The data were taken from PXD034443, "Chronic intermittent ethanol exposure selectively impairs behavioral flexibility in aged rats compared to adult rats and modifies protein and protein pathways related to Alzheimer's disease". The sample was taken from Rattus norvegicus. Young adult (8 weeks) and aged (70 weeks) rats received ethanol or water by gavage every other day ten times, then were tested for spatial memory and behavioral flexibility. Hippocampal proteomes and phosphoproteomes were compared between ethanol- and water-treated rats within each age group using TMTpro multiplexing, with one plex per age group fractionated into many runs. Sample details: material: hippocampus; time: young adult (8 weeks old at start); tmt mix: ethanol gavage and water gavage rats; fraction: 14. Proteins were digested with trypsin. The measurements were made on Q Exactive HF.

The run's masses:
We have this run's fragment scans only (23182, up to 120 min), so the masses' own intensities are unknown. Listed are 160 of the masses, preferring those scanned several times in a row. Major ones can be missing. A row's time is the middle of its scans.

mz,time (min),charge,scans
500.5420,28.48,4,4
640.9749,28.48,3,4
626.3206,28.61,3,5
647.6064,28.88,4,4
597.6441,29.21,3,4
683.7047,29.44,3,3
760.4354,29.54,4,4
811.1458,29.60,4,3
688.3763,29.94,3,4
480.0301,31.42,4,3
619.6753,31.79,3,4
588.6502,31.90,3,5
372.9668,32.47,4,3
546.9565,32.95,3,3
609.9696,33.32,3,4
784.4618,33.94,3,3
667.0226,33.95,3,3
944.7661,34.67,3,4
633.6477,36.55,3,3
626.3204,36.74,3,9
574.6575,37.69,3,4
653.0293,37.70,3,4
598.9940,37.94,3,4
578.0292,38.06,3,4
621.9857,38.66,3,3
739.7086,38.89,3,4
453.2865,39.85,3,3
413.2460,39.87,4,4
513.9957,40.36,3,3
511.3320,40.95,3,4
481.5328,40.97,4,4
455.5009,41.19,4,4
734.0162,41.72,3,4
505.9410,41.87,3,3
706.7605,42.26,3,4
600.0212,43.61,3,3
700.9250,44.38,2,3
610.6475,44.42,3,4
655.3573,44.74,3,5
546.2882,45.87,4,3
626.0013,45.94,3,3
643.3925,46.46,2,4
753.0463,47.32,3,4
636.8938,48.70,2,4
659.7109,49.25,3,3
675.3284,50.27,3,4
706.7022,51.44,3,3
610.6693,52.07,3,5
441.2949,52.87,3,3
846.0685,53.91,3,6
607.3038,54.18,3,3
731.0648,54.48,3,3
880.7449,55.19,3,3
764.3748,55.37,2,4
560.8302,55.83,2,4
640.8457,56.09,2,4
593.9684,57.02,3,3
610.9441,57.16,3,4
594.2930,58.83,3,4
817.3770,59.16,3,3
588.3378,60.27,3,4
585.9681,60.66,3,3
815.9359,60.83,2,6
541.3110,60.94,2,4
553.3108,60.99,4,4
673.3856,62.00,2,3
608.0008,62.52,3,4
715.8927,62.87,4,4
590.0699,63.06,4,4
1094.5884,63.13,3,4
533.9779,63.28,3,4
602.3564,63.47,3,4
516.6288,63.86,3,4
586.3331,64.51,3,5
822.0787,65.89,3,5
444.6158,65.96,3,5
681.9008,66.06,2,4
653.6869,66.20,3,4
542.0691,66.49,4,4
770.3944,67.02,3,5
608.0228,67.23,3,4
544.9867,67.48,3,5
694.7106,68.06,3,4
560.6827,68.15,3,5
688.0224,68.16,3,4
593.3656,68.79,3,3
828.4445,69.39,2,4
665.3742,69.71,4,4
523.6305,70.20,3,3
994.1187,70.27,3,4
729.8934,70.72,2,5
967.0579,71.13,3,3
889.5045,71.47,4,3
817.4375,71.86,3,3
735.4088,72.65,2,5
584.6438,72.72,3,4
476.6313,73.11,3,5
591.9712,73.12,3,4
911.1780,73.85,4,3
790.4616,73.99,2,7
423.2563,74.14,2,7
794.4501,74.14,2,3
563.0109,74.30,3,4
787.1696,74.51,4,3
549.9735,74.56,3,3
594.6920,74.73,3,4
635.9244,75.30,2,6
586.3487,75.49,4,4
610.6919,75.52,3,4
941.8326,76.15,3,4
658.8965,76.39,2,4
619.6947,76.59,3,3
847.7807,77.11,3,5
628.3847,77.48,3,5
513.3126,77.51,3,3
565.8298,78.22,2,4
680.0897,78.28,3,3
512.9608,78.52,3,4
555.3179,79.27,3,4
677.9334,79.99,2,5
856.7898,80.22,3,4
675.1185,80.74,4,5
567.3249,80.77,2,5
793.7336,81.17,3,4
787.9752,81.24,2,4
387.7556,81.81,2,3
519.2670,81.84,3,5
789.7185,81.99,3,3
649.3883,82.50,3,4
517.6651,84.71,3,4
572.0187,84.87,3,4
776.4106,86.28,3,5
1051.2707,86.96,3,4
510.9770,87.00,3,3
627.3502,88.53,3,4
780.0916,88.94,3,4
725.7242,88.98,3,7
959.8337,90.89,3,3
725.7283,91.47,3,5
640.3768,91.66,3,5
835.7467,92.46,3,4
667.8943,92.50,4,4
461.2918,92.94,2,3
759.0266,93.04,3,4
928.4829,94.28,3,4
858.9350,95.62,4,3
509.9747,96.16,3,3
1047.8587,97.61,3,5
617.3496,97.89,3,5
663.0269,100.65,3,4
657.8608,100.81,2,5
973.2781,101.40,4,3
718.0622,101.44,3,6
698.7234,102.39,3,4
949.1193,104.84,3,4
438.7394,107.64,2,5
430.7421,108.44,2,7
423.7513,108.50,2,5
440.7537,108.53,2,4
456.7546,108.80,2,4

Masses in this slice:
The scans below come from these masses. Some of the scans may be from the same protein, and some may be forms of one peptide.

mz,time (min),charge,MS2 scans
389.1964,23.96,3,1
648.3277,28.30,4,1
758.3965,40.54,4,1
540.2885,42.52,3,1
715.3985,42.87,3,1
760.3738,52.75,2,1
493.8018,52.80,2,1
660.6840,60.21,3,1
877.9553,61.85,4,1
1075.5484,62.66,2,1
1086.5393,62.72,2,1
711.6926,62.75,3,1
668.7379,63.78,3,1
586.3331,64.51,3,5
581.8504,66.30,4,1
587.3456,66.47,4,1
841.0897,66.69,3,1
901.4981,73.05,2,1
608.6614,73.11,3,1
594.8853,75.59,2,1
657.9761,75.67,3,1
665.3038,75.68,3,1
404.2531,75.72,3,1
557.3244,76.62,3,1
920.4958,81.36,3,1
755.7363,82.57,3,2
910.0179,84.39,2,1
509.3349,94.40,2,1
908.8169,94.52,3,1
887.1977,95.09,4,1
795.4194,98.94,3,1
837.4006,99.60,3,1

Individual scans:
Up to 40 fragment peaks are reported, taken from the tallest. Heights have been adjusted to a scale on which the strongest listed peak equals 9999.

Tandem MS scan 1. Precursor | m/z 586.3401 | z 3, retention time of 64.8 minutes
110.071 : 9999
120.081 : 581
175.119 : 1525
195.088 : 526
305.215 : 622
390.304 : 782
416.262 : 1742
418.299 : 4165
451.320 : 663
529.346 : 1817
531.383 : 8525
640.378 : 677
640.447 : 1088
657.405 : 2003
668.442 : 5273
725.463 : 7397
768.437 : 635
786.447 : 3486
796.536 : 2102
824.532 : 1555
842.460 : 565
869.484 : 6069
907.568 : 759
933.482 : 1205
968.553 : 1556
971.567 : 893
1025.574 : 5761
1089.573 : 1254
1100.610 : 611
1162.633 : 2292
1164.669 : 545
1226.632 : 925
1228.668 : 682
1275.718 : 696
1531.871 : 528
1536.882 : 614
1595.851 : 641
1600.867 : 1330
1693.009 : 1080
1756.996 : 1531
ID: (tmtpro)-LLHGVM(ox)EQLGIAR [99%]
Assigned peaks:
H immonium	110.07
y_1	175.12
internal HG	195.09
cleaved tag	305.22
a_1	390.30
y_4	416.26
b_1	418.30
y_5	529.35
b_2	531.38
y_6-17	640.38
a_3	640.45
y_6	657.41
b_3	668.44
b_4	725.46
y_7-18	768.44
y_7	786.45
a_5	796.54
b_5	824.53
y_8-64	869.48
b_6-64	907.57
y_8	933.48
y_9-64	968.55
b_6	971.57
y_10-64	1025.57
y_10	1089.57
b_7	1100.61
y_11-64	1162.63
b_8-64	1164.67
y_11	1226.63
b_8	1228.67
y_12-64	1275.72
prec	1757.00

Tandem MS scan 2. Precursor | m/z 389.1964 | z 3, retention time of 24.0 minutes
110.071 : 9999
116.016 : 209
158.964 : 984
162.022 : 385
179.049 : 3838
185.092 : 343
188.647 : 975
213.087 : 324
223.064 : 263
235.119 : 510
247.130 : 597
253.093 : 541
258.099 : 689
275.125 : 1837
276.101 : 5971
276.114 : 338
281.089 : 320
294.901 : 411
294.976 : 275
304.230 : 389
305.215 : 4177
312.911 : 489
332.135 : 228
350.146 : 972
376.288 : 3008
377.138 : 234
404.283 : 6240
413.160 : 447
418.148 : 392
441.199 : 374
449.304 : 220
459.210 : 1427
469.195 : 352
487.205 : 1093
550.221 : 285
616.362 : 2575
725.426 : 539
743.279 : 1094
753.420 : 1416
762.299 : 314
ID: (tmtpro)-VPDHHPC(cam) [99%]
Assigned peaks:
H immonium	110.07
y_1	179.05
internal PD-28	185.09
internal PD	213.09
internal HP	235.12
internal HH-28	247.13
internal DH	253.09
internal HH	275.13
y_2	276.10
cleaved tag	305.22
internal PDH	350.15
a_1	376.29
b_1	404.28
y_3	413.16
internal PDHH	487.21
y_4	550.22
b_3	616.36
a_4	725.43
b_4	753.42
y_6	762.30

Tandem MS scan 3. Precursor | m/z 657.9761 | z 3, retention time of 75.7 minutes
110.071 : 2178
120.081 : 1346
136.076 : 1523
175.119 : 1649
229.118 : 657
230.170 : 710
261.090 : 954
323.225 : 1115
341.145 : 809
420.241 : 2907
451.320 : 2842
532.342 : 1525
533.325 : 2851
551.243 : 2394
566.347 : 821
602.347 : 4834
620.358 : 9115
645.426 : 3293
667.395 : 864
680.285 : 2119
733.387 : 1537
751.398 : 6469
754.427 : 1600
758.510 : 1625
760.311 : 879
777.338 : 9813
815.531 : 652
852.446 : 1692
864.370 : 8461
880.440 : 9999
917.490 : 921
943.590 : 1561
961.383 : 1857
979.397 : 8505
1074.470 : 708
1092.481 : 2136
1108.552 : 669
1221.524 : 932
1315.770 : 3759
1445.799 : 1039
ID: (tmtpro)-DISMEIDSPENMMR [99%]
Assigned peaks:
y_1	175.12
internal ID	229.12
internal ME	261.09
internal PEN	341.15
b_1	420.24
b_2	533.33
y_4	551.24
b_3-18	602.35
b_3	620.36
y_5	680.29
b_4-18	733.39
b_4	751.40
y_6-17	760.31
y_6	777.34
a_5	852.45
y_7	864.37
b_5	880.44
y_8-18	961.38
y_8	979.40
y_9-18	1074.47
y_9	1092.48
b_7	1108.55
y_10	1221.52

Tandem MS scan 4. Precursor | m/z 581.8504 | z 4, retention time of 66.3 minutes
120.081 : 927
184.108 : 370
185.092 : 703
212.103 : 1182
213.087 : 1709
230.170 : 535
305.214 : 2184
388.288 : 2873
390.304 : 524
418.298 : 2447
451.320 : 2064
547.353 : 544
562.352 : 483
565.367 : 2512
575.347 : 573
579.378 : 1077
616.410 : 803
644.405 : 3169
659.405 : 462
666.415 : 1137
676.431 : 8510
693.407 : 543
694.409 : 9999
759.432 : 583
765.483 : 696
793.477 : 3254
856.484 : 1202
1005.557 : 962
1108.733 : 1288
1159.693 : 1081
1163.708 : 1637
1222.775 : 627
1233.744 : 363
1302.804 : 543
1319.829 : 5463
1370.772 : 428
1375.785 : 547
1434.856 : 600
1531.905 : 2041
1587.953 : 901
ID: (tmtpro)-LFEVPDPNK(tmtpro)PQK(tmtpro) [99%]
Assigned peaks:
F immonium	120.08
internal PN-28	184.11
internal PD-28	185.09
internal PN	212.10
internal PD	213.09
cleaved tag	305.21
a_1	390.30
b_1	418.30
y_1	451.32
b_2-18	547.35
y_2-17	562.35
b_2	565.37
y_2	579.38
internal PNK(tmtpro)	644.41
y_3-17	659.41
a_3	666.42
y_3	676.43
b_3	694.41
internal DPNK(tmtpro)	759.43
a_4	765.48
b_4	793.48
internal PDPNK(tmtpro)	856.48
b_6	1005.56
y_4	1108.73
y_5	1222.78
y_6-17	1302.80
y_6	1319.83
y_7	1434.86
y_8	1531.91

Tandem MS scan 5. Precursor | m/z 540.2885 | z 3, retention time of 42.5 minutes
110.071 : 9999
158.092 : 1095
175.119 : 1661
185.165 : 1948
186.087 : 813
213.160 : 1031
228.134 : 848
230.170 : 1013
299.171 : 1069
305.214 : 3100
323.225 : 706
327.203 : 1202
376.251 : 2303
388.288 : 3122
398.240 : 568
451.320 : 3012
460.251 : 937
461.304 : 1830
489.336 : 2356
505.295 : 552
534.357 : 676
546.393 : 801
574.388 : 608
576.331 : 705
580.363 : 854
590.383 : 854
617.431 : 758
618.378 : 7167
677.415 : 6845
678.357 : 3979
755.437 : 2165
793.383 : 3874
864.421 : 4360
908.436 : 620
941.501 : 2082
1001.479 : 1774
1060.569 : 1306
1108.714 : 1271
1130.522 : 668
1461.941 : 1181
ID: (tmtpro)-AIEHADFAGVER [99%]
Assigned peaks:
H immonium	110.07
y_1-17	158.09
y_1	175.12
internal AGV	228.13
cleaved tag	305.21
b_1	376.25
y_4	460.25
b_2	489.34
a_3	590.38
b_3	618.38
y_6	678.36
b_4	755.44
y_7	793.38
y_8	864.42
b_6	941.50
y_9	1001.48
y_10	1130.52

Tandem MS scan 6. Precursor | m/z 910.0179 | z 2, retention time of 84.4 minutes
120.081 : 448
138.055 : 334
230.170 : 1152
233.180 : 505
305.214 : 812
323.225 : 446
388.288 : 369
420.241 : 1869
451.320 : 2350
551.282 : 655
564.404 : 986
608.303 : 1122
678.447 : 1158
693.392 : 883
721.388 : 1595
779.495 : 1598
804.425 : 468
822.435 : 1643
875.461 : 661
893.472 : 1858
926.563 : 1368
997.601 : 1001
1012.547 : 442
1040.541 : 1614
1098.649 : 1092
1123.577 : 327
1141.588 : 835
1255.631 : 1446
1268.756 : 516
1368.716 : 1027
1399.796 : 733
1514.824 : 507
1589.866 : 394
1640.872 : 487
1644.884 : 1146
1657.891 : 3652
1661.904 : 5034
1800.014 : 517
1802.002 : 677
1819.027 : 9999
ID: (tmtpro)-DMGLTAFTNLK(tmtpro) [99%]
Assigned peaks:
F immonium	120.08
cleaved tag	305.21
b_1	420.24
y_1	451.32
b_2	551.28
y_2	564.40
b_3	608.30
y_3	678.45
a_4	693.39
b_4	721.39
y_4	779.50
b_5-18	804.43
b_5	822.44
b_6-18	875.46
b_6	893.47
y_5	926.56
y_6	997.60
a_7	1012.55
b_7	1040.54
y_7	1098.65
b_8-18	1123.58
b_8	1141.59
b_9	1255.63
y_9	1268.76
b_10	1368.72
y_10	1399.80
prec	1819.03

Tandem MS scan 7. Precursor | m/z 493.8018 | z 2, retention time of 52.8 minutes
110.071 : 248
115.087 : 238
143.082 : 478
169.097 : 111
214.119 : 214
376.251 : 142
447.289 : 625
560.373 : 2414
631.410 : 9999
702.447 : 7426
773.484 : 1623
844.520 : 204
ID: AAPAQPK(tmtpro) [25%] / AAAPQPK(tmtpro) [15%]
The order of two neighbouring residues is in doubt.
Assigned peaks for the first candidate:
a_2	115.09
b_2	143.08
y_5	844.52

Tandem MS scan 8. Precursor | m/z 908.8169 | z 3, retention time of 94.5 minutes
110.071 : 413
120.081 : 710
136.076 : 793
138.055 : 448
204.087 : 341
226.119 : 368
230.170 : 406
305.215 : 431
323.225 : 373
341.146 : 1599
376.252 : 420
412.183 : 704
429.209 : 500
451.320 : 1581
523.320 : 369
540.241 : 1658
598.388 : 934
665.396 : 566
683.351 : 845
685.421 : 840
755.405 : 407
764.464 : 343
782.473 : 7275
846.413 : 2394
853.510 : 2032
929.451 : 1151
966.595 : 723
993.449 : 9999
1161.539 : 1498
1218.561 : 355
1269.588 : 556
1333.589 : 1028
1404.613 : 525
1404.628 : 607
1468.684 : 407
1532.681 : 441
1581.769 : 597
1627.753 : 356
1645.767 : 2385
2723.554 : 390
ID: (tmtpro)-AFC(cam)YM(ox)PAGDAQLLLAPSFK(tmtpro) [99%]
Assigned peaks:
F immonium	120.08
Y immonium	136.08
internal PAG	226.12
cleaved tag	305.22
internal PAGD	341.15
b_1	376.25
internal PAGDA	412.18
y_1	451.32
b_2	523.32
internal PAGDAQ	540.24
y_2	598.39
b_3	683.35
y_3	685.42
y_4-18	764.46
y_4	782.47
b_4	846.41
y_5	853.51
b_5-64	929.45
y_6	966.60
b_5	993.45
b_7	1161.54
b_8	1218.56
b_9-64	1269.59
b_9	1333.59
b_10	1404.63
b_11-64	1468.68
b_11	1532.68
b_12-64	1581.77
b_12-18	1627.75
b_12	1645.77

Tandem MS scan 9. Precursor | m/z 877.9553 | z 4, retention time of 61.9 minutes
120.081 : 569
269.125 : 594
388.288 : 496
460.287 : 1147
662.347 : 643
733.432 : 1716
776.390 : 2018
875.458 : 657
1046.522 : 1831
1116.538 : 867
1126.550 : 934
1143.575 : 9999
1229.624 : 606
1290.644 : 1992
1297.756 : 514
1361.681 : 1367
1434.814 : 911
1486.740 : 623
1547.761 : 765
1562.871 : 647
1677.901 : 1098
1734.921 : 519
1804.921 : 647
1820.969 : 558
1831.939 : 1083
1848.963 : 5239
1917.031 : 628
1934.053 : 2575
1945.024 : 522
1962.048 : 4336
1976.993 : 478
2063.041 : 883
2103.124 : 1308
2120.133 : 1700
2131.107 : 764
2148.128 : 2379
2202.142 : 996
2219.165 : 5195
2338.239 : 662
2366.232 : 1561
ID: (tmtpro)-NWK(tmtpro)PYHQDGNIWAFPGNVNSDSVVR [99%]
Assigned peaks:
F immonium	120.08
internal PGN	269.13
y_4	460.29
y_6	662.35
y_7	776.39
y_8	875.46
y_10	1046.52
y_11-17	1126.55
y_11	1143.58
y_12	1290.64
b_5	1297.76
y_13	1361.68
b_6	1434.81
y_14	1547.76
b_7	1562.87
b_8	1677.90
b_9	1734.92
a_10	1820.97
b_10	1848.96
a_11	1934.05
b_11-17	1945.02
b_11	1962.05
a_12	2120.13
b_12-17	2131.11
b_12	2148.13
b_13-17	2202.14
b_13	2219.17
a_14	2338.24
b_14	2366.23

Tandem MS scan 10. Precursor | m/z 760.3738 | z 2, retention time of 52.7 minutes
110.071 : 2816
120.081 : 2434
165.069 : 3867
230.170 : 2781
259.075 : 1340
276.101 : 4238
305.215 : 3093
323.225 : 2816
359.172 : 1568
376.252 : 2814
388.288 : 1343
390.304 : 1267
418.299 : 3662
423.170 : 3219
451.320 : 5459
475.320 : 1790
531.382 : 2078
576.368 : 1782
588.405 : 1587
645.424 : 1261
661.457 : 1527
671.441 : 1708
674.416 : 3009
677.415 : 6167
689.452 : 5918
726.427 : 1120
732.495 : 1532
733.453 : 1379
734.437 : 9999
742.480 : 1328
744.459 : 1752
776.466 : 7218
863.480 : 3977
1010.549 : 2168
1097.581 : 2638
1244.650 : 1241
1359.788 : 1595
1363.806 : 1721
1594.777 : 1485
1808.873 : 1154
ID: M(ox)QFSFEGPEK(tmtpro) [99%]
Assigned peaks:
F immonium	120.08
b_2-17	259.08
b_2	276.10
cleaved tag	305.22
b_3-64	359.17
b_3	423.17
y_1	451.32
y_3	677.42
y_4	734.44
y_5	863.48
y_6	1010.55
y_7	1097.58
y_8	1244.65

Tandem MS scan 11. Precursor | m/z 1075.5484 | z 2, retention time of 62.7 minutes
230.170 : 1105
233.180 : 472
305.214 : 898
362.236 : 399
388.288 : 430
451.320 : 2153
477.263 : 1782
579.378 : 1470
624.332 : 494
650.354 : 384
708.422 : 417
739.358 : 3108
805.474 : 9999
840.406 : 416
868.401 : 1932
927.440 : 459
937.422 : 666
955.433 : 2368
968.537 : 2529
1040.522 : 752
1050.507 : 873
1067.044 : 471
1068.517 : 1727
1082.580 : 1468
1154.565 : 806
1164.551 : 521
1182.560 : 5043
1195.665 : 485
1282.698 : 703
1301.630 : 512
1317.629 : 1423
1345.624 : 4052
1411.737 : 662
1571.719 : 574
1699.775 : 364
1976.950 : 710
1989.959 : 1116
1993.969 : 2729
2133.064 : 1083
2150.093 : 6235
ID: (tmtpro)-GDFDESLNYPEQK(tmtpro) [99%]
Assigned peaks:
cleaved tag	305.21
b_1	362.24
y_1	451.32
b_2	477.26
y_2	579.38
b_3	624.33
y_3	708.42
b_4	739.36
y_4	805.47
a_5	840.41
b_5	868.40
a_6	927.44
b_6-18	937.42
b_6	955.43
y_5	968.54
a_7	1040.52
b_7-18	1050.51
prec-17^2	1067.04
b_7	1068.52
y_6	1082.58
a_8	1154.57
b_8-18	1164.55
b_8	1182.56
y_7	1195.67
y_8	1282.70
a_9	1317.63
b_9	1345.62
y_9	1411.74
b_11	1571.72
b_12	1699.78
prec	2150.09

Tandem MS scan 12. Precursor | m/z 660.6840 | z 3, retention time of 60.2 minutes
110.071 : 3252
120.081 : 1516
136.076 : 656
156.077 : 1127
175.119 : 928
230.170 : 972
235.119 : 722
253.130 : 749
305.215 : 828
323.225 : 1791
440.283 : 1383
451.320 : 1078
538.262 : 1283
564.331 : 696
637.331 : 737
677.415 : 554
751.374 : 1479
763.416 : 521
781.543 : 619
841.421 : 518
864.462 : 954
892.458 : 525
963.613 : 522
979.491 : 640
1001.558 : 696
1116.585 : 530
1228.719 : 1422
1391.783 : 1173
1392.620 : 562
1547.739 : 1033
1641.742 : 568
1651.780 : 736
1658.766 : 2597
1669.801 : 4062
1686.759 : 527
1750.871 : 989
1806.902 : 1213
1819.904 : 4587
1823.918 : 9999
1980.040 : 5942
ID: unknown

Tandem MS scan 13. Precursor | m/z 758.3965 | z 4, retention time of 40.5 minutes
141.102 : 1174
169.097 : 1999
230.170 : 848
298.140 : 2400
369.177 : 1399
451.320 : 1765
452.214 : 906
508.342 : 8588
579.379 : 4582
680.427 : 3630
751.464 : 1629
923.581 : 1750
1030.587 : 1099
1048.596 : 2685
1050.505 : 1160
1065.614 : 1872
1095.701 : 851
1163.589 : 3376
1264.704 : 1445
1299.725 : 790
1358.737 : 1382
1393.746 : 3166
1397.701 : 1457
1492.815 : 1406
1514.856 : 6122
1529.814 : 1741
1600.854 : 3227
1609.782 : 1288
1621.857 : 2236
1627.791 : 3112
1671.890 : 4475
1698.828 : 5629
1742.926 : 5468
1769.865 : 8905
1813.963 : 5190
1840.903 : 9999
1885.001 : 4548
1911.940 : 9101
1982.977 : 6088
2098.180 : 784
ID: (tmtpro)-RHS(ph)DVALPHTEAAAAAPAEATAGK(tmtpro) [75%]
Assigned peaks:
internal AP-28	141.10
internal AP	169.10
internal PAE	298.14
internal APAE	369.18
y_1	451.32
y_2	508.34
y_3	579.38
y_4	680.43
y_5	751.46
y_8-18	1030.59
y_8	1048.60
b_6	1050.51
b_7-98	1065.61
b_7	1163.59
b_9-98	1299.73
b_9	1397.70
b_11-98	1529.81
b_12-98	1600.85
b_11-18	1609.78
b_11	1627.79
b_13-98	1671.89
b_12	1698.83
b_14-98	1742.93
b_13	1769.87
b_15-98	1813.96
b_14	1840.90
b_16-98	1885.00
b_15	1911.94
b_16	1982.98

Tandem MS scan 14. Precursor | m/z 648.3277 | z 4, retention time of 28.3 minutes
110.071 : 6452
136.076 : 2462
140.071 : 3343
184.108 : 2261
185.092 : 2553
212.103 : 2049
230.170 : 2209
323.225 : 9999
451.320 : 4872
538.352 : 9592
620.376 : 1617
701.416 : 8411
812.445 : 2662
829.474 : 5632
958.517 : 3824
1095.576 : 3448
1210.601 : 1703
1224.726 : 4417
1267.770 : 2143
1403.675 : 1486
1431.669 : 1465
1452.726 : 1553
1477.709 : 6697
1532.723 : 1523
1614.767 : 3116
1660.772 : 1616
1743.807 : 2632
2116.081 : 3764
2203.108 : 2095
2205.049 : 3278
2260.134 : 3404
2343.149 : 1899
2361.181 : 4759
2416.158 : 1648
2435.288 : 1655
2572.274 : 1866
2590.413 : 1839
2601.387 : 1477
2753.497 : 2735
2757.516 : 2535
ID: (tmtpro)-QTTGSGSSQELDHEQYSK(tmtpro) [90%]
Assigned peaks:
H immonium	110.07
Y immonium	136.08
y_1	451.32
y_2	538.35
y_3	701.42
y_4-17	812.45
y_4	829.47
y_5	958.52
y_6	1095.58
y_7	1210.60
y_9	1452.73
b_12-18	1477.71
b_13-18	1614.77
b_14-18	1743.81

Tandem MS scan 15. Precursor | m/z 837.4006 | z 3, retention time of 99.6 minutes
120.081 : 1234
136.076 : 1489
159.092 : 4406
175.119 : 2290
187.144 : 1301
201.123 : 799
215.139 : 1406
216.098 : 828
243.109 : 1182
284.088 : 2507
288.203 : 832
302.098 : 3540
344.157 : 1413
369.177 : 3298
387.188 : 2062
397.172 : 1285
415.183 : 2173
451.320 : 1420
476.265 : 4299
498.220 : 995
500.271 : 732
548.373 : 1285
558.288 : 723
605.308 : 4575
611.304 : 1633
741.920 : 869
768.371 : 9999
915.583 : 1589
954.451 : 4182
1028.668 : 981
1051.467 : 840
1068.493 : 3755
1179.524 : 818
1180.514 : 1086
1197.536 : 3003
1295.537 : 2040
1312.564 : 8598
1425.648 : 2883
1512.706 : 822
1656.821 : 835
ID: EGDIITLTNQIDENWYEGMLR [99%]
Assigned peaks:
Y immonium	136.08
W immonium	159.09
y_1	175.12
internal IT-28	187.14
internal IT	215.14
internal TN	216.10
internal NQ	243.11
b_3-18	284.09
y_2	288.20
b_3	302.10
internal TNQ	344.16
a_4	387.19
b_4-18	397.17
b_4	415.18
y_4	476.27
y_5	605.31
b_6-18	611.30
y_6	768.37
y_7	954.45
y_8-17	1051.47
y_8	1068.49
y_9-18	1179.52
y_9-17	1180.51
y_9	1197.54
y_10-17	1295.54
y_10	1312.56
y_11	1425.65

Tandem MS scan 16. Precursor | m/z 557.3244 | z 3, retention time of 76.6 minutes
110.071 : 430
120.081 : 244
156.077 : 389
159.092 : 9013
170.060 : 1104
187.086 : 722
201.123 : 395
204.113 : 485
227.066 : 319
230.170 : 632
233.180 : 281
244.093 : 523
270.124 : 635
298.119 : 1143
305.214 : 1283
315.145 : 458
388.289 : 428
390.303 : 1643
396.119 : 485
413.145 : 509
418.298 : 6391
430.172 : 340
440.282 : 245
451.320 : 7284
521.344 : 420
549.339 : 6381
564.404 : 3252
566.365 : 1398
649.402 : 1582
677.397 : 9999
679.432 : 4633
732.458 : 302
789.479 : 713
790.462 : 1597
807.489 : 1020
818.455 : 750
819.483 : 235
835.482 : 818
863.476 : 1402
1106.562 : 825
ID: (tmtpro)-IMQWQDIK(tmtpro) [99%]
Assigned peaks:
W immonium	159.09
internal QD	244.09
cleaved tag	305.21
internal QW	315.15
a_1	390.30
b_1	418.30
internal WQD	430.17
y_1	451.32
a_2	521.34
b_2	549.34
y_2	564.40
a_3	649.40
b_3	677.40
y_3	679.43
y_4-18	789.48
y_4-17	790.46
y_4	807.49
prec^2	835.48
b_4	863.48
b_6	1106.56

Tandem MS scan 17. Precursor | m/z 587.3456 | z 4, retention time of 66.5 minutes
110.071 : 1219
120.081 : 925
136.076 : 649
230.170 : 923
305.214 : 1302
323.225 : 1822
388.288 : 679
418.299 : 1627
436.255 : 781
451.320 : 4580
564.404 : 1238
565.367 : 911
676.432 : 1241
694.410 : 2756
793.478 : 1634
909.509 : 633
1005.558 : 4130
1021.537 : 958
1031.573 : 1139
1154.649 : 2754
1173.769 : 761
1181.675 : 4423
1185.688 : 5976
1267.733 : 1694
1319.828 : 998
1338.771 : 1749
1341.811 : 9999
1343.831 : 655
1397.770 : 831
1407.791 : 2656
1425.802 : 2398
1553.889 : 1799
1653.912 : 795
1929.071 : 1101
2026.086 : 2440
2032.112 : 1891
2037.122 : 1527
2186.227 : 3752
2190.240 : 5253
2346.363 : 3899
Relative to scan 4, this peptide measures about 21.98 Da heavier. Shared peaks include scan 4's b_1, b_2, b_3, b_4, y_1, y_3 and y_6. Shifted by that mass: that scan's y_8 to 1553.89.
ID: (tmtpro)-LFEVPDPNK(tmtpro)PQK(tmtpro) with a sodium ion in place of a proton (+21.982 Da); the site is not settled [90%]
Assigned peaks:
F immonium	120.08
cleaved tag	305.21
b_1	418.30
y_1	451.32
b_2	565.37
y_3	676.43
b_3	694.41
b_4	793.48
y_6	1319.83
y_8	1553.89
b_9-17	1653.91
y_11	1929.07
prec	2346.36

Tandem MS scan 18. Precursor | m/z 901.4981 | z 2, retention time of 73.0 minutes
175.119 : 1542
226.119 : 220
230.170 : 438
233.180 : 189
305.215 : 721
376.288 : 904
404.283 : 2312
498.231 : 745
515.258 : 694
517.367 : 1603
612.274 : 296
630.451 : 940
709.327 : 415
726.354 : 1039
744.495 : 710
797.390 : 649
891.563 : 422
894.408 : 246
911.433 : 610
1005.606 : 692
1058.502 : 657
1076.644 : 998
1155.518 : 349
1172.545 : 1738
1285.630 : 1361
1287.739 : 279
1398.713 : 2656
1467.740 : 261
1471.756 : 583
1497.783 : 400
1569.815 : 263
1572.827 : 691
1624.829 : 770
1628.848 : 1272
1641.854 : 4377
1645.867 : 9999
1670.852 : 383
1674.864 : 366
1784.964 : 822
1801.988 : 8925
ID: (tmtpro)-VLINFNAPNPQDR [99%]
Assigned peaks:
y_1	175.12
internal PQ	226.12
cleaved tag	305.22
a_1	376.29
b_1	404.28
y_4-17	498.23
y_4	515.26
b_2	517.37
y_5-17	612.27
b_3	630.45
y_6-17	709.33
y_6	726.35
b_4	744.50
y_7	797.39
b_5	891.56
y_8-17	894.41
y_8	911.43
b_6	1005.61
y_9	1058.50
b_7	1076.64
y_10-17	1155.52
y_10	1172.55
y_11	1285.63
b_9	1287.74
y_12	1398.71
prec	1801.99

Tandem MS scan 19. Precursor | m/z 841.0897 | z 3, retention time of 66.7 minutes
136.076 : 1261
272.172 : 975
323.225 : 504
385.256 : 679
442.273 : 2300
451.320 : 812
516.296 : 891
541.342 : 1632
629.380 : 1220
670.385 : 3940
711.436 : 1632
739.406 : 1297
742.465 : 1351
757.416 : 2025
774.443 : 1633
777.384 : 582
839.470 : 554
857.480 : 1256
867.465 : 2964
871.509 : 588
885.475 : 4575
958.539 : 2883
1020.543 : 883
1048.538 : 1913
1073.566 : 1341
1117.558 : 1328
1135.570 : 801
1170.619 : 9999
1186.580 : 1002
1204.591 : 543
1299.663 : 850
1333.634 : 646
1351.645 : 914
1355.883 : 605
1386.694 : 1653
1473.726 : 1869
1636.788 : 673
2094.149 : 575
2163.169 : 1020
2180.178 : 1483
ID: (tmtpro)-HVESQYSSEPDSELLMLPR [99%]
Assigned peaks:
Y immonium	136.08
y_2	272.17
y_3	385.26
b_1	442.27
y_4	516.30
b_2	541.34
y_5	629.38
b_3	670.39
b_4-18	739.41
y_6	742.47
b_4	757.42
a_5	857.48
b_5-18	867.47
y_7	871.51
b_5	885.48
y_8	958.54
a_6	1020.54
b_6	1048.54
y_9	1073.57
b_7-18	1117.56
b_7	1135.57
y_10	1170.62
b_8-18	1204.59
y_11	1299.66
b_9-18	1333.63
b_9	1351.65
y_12	1386.69
y_13	1473.73
y_14	1636.79

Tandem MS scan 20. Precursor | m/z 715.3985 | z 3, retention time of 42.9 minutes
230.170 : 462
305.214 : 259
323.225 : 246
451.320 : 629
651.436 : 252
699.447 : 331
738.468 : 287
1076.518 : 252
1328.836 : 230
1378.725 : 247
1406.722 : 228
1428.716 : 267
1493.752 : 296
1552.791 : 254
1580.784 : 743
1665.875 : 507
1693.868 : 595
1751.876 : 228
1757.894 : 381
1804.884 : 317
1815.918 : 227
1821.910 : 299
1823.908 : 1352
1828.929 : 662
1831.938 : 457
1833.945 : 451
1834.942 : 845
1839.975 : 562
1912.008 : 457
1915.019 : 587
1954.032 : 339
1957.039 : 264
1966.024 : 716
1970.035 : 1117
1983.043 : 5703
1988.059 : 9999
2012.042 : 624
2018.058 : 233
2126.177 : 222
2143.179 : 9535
ID: (tmtpro)-GVVRPSMSQC(cam)SSLK(tmtpro) [90%]
Assigned peaks:
cleaved tag	305.21
y_1	451.32
y_3	651.44
b_4-17	699.45
y_4	738.47
a_10	1378.73
b_10	1406.72
y_10	1428.72
b_11	1493.75
a_12	1552.79
b_12	1580.78
y_12-18	1665.88
b_13	1693.87

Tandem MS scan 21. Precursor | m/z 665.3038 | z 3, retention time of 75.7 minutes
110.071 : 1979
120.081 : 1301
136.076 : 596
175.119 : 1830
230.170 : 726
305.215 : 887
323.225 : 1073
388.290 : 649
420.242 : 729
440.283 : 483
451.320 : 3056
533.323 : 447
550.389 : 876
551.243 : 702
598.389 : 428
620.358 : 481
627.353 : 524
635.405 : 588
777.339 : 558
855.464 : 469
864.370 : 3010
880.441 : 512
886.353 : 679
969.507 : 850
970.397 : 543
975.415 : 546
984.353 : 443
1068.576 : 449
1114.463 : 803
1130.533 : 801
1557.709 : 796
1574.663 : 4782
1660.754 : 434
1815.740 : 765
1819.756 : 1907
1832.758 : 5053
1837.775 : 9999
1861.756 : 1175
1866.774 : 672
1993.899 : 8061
ID: unidentified

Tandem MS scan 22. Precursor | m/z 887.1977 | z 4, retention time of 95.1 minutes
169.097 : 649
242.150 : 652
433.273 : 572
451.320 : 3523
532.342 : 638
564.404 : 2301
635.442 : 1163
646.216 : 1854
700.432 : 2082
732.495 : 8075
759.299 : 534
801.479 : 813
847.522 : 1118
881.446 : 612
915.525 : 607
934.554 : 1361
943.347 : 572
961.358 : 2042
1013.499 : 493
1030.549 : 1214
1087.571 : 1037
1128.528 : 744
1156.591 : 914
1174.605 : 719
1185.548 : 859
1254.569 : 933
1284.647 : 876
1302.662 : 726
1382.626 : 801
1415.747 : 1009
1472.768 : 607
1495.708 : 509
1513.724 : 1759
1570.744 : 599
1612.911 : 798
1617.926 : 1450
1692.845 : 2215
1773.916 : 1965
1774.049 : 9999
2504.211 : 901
ID: (tmtpro)-QVS(ph)VTNDGSQLGALVPSEC(cam)GDLSDPALK(tmtpro) [95%]
Assigned peaks:
internal PA	169.10
internal QL	242.15
b_1	433.27
y_1	451.32
b_2	532.34
y_2	564.40
y_3	635.44
internal PSEC(cam)GD	646.22
b_4-98	700.43
y_4	732.50
b_5-98	801.48
y_5	847.52
b_5-18	881.45
b_6-98	915.53
y_6	934.55
b_6	1013.50
b_7-98	1030.55
b_8-98	1087.57
b_7	1128.53
b_9-98	1174.61
b_8	1185.55
b_9-18	1254.57
b_10-98	1302.66
b_10-18	1382.63
b_11-98	1415.75
b_12-98	1472.77
b_11-18	1495.71
b_11	1513.72
b_12	1570.74
y_13	1692.85
y_14-18	1773.92

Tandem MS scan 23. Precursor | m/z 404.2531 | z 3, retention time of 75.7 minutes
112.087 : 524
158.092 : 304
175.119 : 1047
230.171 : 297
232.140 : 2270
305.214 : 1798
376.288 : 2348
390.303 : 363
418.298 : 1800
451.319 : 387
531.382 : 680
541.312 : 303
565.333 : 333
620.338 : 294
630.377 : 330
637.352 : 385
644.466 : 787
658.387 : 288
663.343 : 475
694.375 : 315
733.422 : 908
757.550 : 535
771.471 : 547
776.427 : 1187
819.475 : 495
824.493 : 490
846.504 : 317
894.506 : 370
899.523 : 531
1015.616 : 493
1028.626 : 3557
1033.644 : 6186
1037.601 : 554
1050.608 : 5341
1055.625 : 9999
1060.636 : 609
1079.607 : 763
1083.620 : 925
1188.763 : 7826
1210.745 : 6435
ID: (tmtpro)-IILLAEGR + a sodium ion in place of a proton (+21.982 Da) (site open) [40%]
Assigned peaks:
R-17 immonium	112.09
y_1-17	158.09
y_1	175.12
y_2	232.14
cleaved tag	305.21
a_1	390.30
b_1	418.30
b_2	531.38
b_3	644.47
y_6-17	663.34
b_4	757.55
y_7-17	776.43
prec	1210.75

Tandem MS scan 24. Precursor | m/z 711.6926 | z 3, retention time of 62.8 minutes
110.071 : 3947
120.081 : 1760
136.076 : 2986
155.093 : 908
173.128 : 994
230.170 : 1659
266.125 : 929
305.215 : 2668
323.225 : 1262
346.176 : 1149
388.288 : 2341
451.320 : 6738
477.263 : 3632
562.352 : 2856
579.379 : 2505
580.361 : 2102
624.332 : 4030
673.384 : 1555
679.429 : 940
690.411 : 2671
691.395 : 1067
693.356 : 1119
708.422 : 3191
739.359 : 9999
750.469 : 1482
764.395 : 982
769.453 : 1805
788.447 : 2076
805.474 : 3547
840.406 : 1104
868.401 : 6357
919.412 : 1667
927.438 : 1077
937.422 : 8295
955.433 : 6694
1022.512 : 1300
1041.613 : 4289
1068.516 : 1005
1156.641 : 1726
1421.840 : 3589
Against scan 11, this peptide measures about 17.03 Da lighter. Recurring here: scan 11's b_4, b_5, b_6, b_7, y_1, y_2, y_3 and y_4.
ID: (tmtpro)-GDFDESLN(-nh3)YPEQK(tmtpro) [75%]
Assigned peaks:
F immonium	120.08
Y immonium	136.08
cleaved tag	305.22
y_1	451.32
b_2	477.26
y_2-17	562.35
y_2	579.38
b_3	624.33
y_3-18	690.41
y_3-17	691.40
y_3	708.42
b_4	739.36
y_4-17	788.45
y_4	805.47
a_5	840.41
b_5	868.40
a_6	927.44
b_6-18	937.42
b_6	955.43
b_7	1068.52

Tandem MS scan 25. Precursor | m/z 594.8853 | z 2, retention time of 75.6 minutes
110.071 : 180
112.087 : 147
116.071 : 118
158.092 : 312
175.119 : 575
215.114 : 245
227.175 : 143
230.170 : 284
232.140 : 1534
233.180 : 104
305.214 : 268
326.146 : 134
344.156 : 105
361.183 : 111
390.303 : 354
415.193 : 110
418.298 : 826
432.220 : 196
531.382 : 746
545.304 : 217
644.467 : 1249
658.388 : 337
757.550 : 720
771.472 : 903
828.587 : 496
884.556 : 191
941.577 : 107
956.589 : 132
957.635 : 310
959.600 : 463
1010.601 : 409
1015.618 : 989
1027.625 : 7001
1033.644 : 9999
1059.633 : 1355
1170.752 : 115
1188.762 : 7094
ID: (tmtpro)-IILLAEGR [99%]
Assigned peaks:
R-17 immonium	112.09
y_1-17	158.09
y_1	175.12
y_2-17	215.11
y_2	232.14
cleaved tag	305.21
y_3-17	344.16
y_3	361.18
a_1	390.30
y_4-17	415.19
b_1	418.30
y_4	432.22
b_2	531.38
y_5	545.30
b_3	644.47
y_6	658.39
b_4	757.55
y_7	771.47
b_5	828.59
b_6	957.64
prec	1188.76

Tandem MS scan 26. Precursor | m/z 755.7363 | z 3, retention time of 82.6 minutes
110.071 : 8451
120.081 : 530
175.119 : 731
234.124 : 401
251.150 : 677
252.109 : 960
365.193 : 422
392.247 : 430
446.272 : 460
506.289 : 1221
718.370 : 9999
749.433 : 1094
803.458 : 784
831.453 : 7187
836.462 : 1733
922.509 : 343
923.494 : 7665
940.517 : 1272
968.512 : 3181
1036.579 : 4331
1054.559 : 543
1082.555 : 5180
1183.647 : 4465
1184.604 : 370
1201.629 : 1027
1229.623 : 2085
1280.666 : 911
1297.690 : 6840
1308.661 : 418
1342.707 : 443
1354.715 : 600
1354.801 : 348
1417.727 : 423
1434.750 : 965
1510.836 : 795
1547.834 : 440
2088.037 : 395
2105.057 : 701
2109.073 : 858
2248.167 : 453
ID: (tmtpro)-SGGPDLHNFISSGFVTLGR [99%]
Assigned peaks:
H immonium	110.07
F immonium	120.08
y_1	175.12
internal LH	251.15
internal HN	252.11
internal LHN	365.19
b_1	392.25
y_4	446.27
b_3	506.29
b_5	718.37
y_7	749.43
a_6	803.46
b_6	831.45
y_8	836.46
y_9	923.49
a_7	940.52
b_7	968.51
y_10	1036.58
a_8	1054.56
b_8	1082.56
y_11	1183.65
a_9	1201.63
b_9	1229.62
y_12-17	1280.67
y_12	1297.69
b_10	1342.71
y_13-17	1417.73
y_13	1434.75
y_14	1547.83

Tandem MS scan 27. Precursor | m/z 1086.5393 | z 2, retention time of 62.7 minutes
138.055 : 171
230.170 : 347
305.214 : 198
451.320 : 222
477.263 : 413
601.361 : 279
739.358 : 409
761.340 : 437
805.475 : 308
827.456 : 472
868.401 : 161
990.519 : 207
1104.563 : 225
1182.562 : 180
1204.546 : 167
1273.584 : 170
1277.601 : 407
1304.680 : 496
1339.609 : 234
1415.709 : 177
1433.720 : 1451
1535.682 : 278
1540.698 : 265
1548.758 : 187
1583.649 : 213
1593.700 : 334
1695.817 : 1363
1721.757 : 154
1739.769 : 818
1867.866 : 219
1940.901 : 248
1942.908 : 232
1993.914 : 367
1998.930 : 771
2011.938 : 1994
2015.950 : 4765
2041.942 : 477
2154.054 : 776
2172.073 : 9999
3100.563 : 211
Compared with scan 11, the neutral mass is about 21.98 Da heavier. The peaks in common include scan 11's b_2, b_4, b_5, b_8 and y_1. Moved by the same mass: that scan's b_11 to 1593.70, b_12 to 1721.76, y_4 to 827.46, y_5 to 990.52, y_6 to 1104.56.
ID: (tmtpro)-GDFDESLNYPEQK(tmtpro), carrying a sodium ion in place of a proton (+21.982 Da) at an undetermined site [90%]
Assigned peaks:
cleaved tag	305.21
y_1	451.32
b_2	477.26
b_4	739.36
y_4	827.46
b_5	868.40
y_5	990.52
y_6	1104.56
b_8	1182.56
y_8	1304.68
y_9-18	1415.71
y_9	1433.72
y_10	1548.76
b_11	1593.70
y_11	1695.82
b_12	1721.76
prec	2172.07

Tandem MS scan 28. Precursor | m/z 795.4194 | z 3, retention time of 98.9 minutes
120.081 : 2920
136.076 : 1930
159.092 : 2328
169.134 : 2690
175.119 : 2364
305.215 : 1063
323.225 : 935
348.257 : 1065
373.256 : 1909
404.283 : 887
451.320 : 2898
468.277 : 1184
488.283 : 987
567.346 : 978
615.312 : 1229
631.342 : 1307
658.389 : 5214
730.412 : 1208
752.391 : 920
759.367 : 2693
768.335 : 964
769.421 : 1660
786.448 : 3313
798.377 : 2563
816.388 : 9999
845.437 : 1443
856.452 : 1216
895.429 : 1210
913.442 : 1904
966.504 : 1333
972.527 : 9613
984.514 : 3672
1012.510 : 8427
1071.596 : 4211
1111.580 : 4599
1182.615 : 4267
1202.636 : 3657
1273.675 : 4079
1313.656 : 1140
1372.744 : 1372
ID: (tmtpro)-YM(ox)GSGPVVAMVWQGLDVVR [99%]
Assigned peaks:
Y immonium	136.08
W immonium	159.09
y_1	175.12
cleaved tag	305.22
y_3	373.26
b_1	468.28
y_4	488.28
b_2	615.31
y_6	658.39
b_5-64	752.39
b_4	759.37
y_7-17	769.42
y_7	786.45
b_5-18	798.38
b_5	816.39
b_6-18	895.43
b_6	913.44
y_8	972.53
a_7	984.51
b_7	1012.51
y_9	1071.60
b_8	1111.58
b_9	1182.62
y_10	1202.64
y_11	1273.68
b_10	1313.66
y_12	1372.74

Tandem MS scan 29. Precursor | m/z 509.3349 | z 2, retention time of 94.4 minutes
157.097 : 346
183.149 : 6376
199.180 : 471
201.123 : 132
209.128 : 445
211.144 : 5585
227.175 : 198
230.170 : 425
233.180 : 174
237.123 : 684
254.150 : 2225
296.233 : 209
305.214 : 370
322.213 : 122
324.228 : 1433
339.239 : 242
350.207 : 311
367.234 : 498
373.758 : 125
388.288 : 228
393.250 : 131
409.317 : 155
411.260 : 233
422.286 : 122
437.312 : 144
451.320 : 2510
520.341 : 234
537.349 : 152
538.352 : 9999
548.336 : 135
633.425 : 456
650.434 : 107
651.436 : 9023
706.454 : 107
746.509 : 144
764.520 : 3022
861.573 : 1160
ID: no reliable match

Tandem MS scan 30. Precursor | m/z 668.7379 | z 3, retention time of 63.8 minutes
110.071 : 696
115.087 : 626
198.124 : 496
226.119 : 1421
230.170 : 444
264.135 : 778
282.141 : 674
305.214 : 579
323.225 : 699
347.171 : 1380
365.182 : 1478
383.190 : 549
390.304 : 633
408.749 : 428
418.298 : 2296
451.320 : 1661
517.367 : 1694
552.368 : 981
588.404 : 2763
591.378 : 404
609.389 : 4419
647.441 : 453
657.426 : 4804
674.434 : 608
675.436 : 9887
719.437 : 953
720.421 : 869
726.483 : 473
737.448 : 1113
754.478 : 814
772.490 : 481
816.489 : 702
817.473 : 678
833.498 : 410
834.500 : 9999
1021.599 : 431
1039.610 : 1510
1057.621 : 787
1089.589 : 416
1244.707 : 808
ID: (tmtpro)-IVASPPSTLPQGTK(tmtpro) [99%]
Assigned peaks:
internal PQ-28	198.12
internal PQ	226.12
cleaved tag	305.21
internal PPST	383.19
a_1	390.30
y_5-18^2	408.75
b_1	418.30
y_1	451.32
b_2	517.37
y_2	552.37
b_3	588.40
y_3-18	591.38
y_3	609.39
a_4	647.44
b_4-18	657.43
b_4	675.44
y_4-18	719.44
y_4-17	720.42
y_4	737.45
b_5-18	754.48
b_5	772.49
y_5-18	816.49
y_5-17	817.47
y_5	834.50
b_8-18	1039.61
b_8	1057.62

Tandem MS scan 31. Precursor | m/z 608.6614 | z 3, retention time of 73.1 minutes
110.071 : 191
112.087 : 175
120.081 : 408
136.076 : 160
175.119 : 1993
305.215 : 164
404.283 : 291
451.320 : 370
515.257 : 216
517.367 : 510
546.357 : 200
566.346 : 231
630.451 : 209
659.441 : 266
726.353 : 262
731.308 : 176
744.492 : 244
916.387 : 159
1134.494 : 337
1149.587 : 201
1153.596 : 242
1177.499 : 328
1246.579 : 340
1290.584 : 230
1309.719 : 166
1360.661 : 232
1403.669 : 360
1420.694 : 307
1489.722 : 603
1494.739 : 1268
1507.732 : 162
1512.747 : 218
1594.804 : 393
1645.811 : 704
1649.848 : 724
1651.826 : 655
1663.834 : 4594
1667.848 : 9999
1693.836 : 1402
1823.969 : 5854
ID: no peptide assigned

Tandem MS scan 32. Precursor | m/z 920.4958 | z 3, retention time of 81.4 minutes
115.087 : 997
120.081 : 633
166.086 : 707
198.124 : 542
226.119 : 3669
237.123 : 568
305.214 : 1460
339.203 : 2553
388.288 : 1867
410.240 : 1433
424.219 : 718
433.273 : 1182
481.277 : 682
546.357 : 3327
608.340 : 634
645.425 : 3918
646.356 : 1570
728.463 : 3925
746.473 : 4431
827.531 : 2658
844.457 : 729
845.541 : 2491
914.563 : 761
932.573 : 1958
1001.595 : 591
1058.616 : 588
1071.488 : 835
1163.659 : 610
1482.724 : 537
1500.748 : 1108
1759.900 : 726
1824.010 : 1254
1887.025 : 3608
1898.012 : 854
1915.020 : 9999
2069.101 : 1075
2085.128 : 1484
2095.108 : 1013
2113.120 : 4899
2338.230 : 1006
ID: (tmtpro)-GAIVTVSSGSC(cam)C(cam)K(tmtpro)PTPQLAAF [99%]
Assigned peaks:
F immonium	120.08
y_1	166.09
internal PQ-28	198.12
internal PQ	226.12
y_2	237.12
cleaved tag	305.21
internal PQL	339.20
internal PQLA	410.24
internal PTPQ	424.22
b_2	433.27
internal PQLAA	481.28
b_3	546.36
internal PTPQLA	608.34
b_4	645.43
y_6	646.36
b_5-18	728.46
b_5	746.47
b_6-18	827.53
y_8	844.46
b_6	845.54
b_7-18	914.56
b_7	932.57
b_8-18	1001.60
b_9-18	1058.62
b_10	1163.66
b_13-18	1898.01

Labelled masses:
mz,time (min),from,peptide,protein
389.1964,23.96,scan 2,(tmtpro)-VPDHHPC(cam),Cct2
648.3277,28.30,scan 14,(tmtpro)-QTTGSGSSQELDHEQYSK(tmtpro),Rims1
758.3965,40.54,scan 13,(tmtpro)-RHS(ph)DVALPHTEAAAAAPAEATAGK(tmtpro) (uncertain),"Rims1, if the peptide is right"
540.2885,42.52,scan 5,(tmtpro)-AIEHADFAGVER,Cct2
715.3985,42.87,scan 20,(tmtpro)-GVVRPSMSQC(cam)SSLK(tmtpro),Iqsec1
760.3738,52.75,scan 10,M(ox)QFSFEGPEK(tmtpro),Iqsec1
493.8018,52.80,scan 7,AAPAQPK(tmtpro) (only a guess),"Aqr, if the peptide is right"
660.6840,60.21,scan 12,not assigned,-
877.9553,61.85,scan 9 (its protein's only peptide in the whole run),(tmtpro)-NWK(tmtpro)PYHQDGNIWAFPGNVNSDSVVR,Cntnap2 (rests on one peptide)
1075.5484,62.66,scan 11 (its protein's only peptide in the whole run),(tmtpro)-GDFDESLNYPEQK(tmtpro),Vps29 (rests on one peptide)
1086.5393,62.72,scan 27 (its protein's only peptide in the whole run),(tmtpro)-GDFDESLNYPEQK(tmtpro) with a sodium ion in place of a proton (+21.982 Da) (unlocalised),Vps29 (rests on one peptide)
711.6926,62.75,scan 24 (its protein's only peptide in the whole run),(tmtpro)-GDFDESLN(-nh3)YPEQK(tmtpro) (uncertain),"Vps29, if the peptide is right (rests on one peptide)"
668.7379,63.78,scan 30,(tmtpro)-IVASPPSTLPQGTK(tmtpro),Cttnbp2
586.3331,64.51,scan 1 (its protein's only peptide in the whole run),(tmtpro)-LLHGVM(ox)EQLGIAR,Scg5 (rests on one peptide)
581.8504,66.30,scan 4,(tmtpro)-LFEVPDPNK(tmtpro)PQK(tmtpro),Iqsec1
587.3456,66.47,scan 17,(tmtpro)-LFEVPDPNK(tmtpro)PQK(tmtpro) + a sodium ion in place of a proton (+21.982 Da) (site open),Iqsec1
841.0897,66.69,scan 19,(tmtpro)-HVESQYSSEPDSELLMLPR,Rims1
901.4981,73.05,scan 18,(tmtpro)-VLINFNAPNPQDR,Iqsec1
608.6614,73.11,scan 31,not assigned,-
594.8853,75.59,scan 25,(tmtpro)-IILLAEGR,Ahcy
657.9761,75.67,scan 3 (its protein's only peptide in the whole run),(tmtpro)-DISMEIDSPENMMR,Ccdc6 (rests on one peptide)
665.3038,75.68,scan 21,not assigned,-
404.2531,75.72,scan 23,"(tmtpro)-IILLAEGR plus a sodium ion in place of a proton (+21.982 Da), site not determined (only a guess)","Ahcy, if the peptide is right"
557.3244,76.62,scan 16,(tmtpro)-IMQWQDIK(tmtpro),Mug1
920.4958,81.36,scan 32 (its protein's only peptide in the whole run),(tmtpro)-GAIVTVSSGSC(cam)C(cam)K(tmtpro)PTPQLAAF,Hsdl1 (rests on one peptide)
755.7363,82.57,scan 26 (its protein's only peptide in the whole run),(tmtpro)-SGGPDLHNFISSGFVTLGR,Shisa6 (rests on one peptide)
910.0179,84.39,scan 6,(tmtpro)-DMGLTAFTNLK(tmtpro),Mug1 (or a close relative)
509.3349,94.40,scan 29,not assigned,-
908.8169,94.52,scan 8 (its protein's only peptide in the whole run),(tmtpro)-AFC(cam)YM(ox)PAGDAQLLLAPSFK(tmtpro),Lgi3 (rests on one peptide)
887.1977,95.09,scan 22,(tmtpro)-QVS(ph)VTNDGSQLGALVPSEC(cam)GDLSDPALK(tmtpro),Iqsec1
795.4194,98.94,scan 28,(tmtpro)-YM(ox)GSGPVVAMVWQGLDVVR,Nme3
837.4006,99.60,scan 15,EGDIITLTNQIDENWYEGMLR,Sh3gl3

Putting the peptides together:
- Scans 2 and 5: 2 peptides of T-complex protein 1 subunit beta (Cct2, Q5XIM9). These scans cover residues 311-322 and 529-535 of its 535 residues.
- Scans 4, 10, 17, 18, 20 and 22: 5 peptides of IQ motif and SEC7 domain-containing protein 1 (Iqsec1, A0A0G2JUG7). These scans cover residues 177-186, 196-223, 758-769, 837-849 and 880-893 of its 962 residues.
- Scans 6 and 16: 2 peptides of Murinoglobulin-1 (Mug1, Q03626). These scans cover residues 175-182 and 672-682 of its 1487 residues. 1 of the peptides could also come from a close relative.
- Scans 14 and 19: 2 peptides of Regulating synaptic membrane exocytosis protein 1 (Rims1, Q9JIR4). These scans cover residues 1021-1039 and 1227-1244 of its 1615 residues. Scan 13 may belong here too.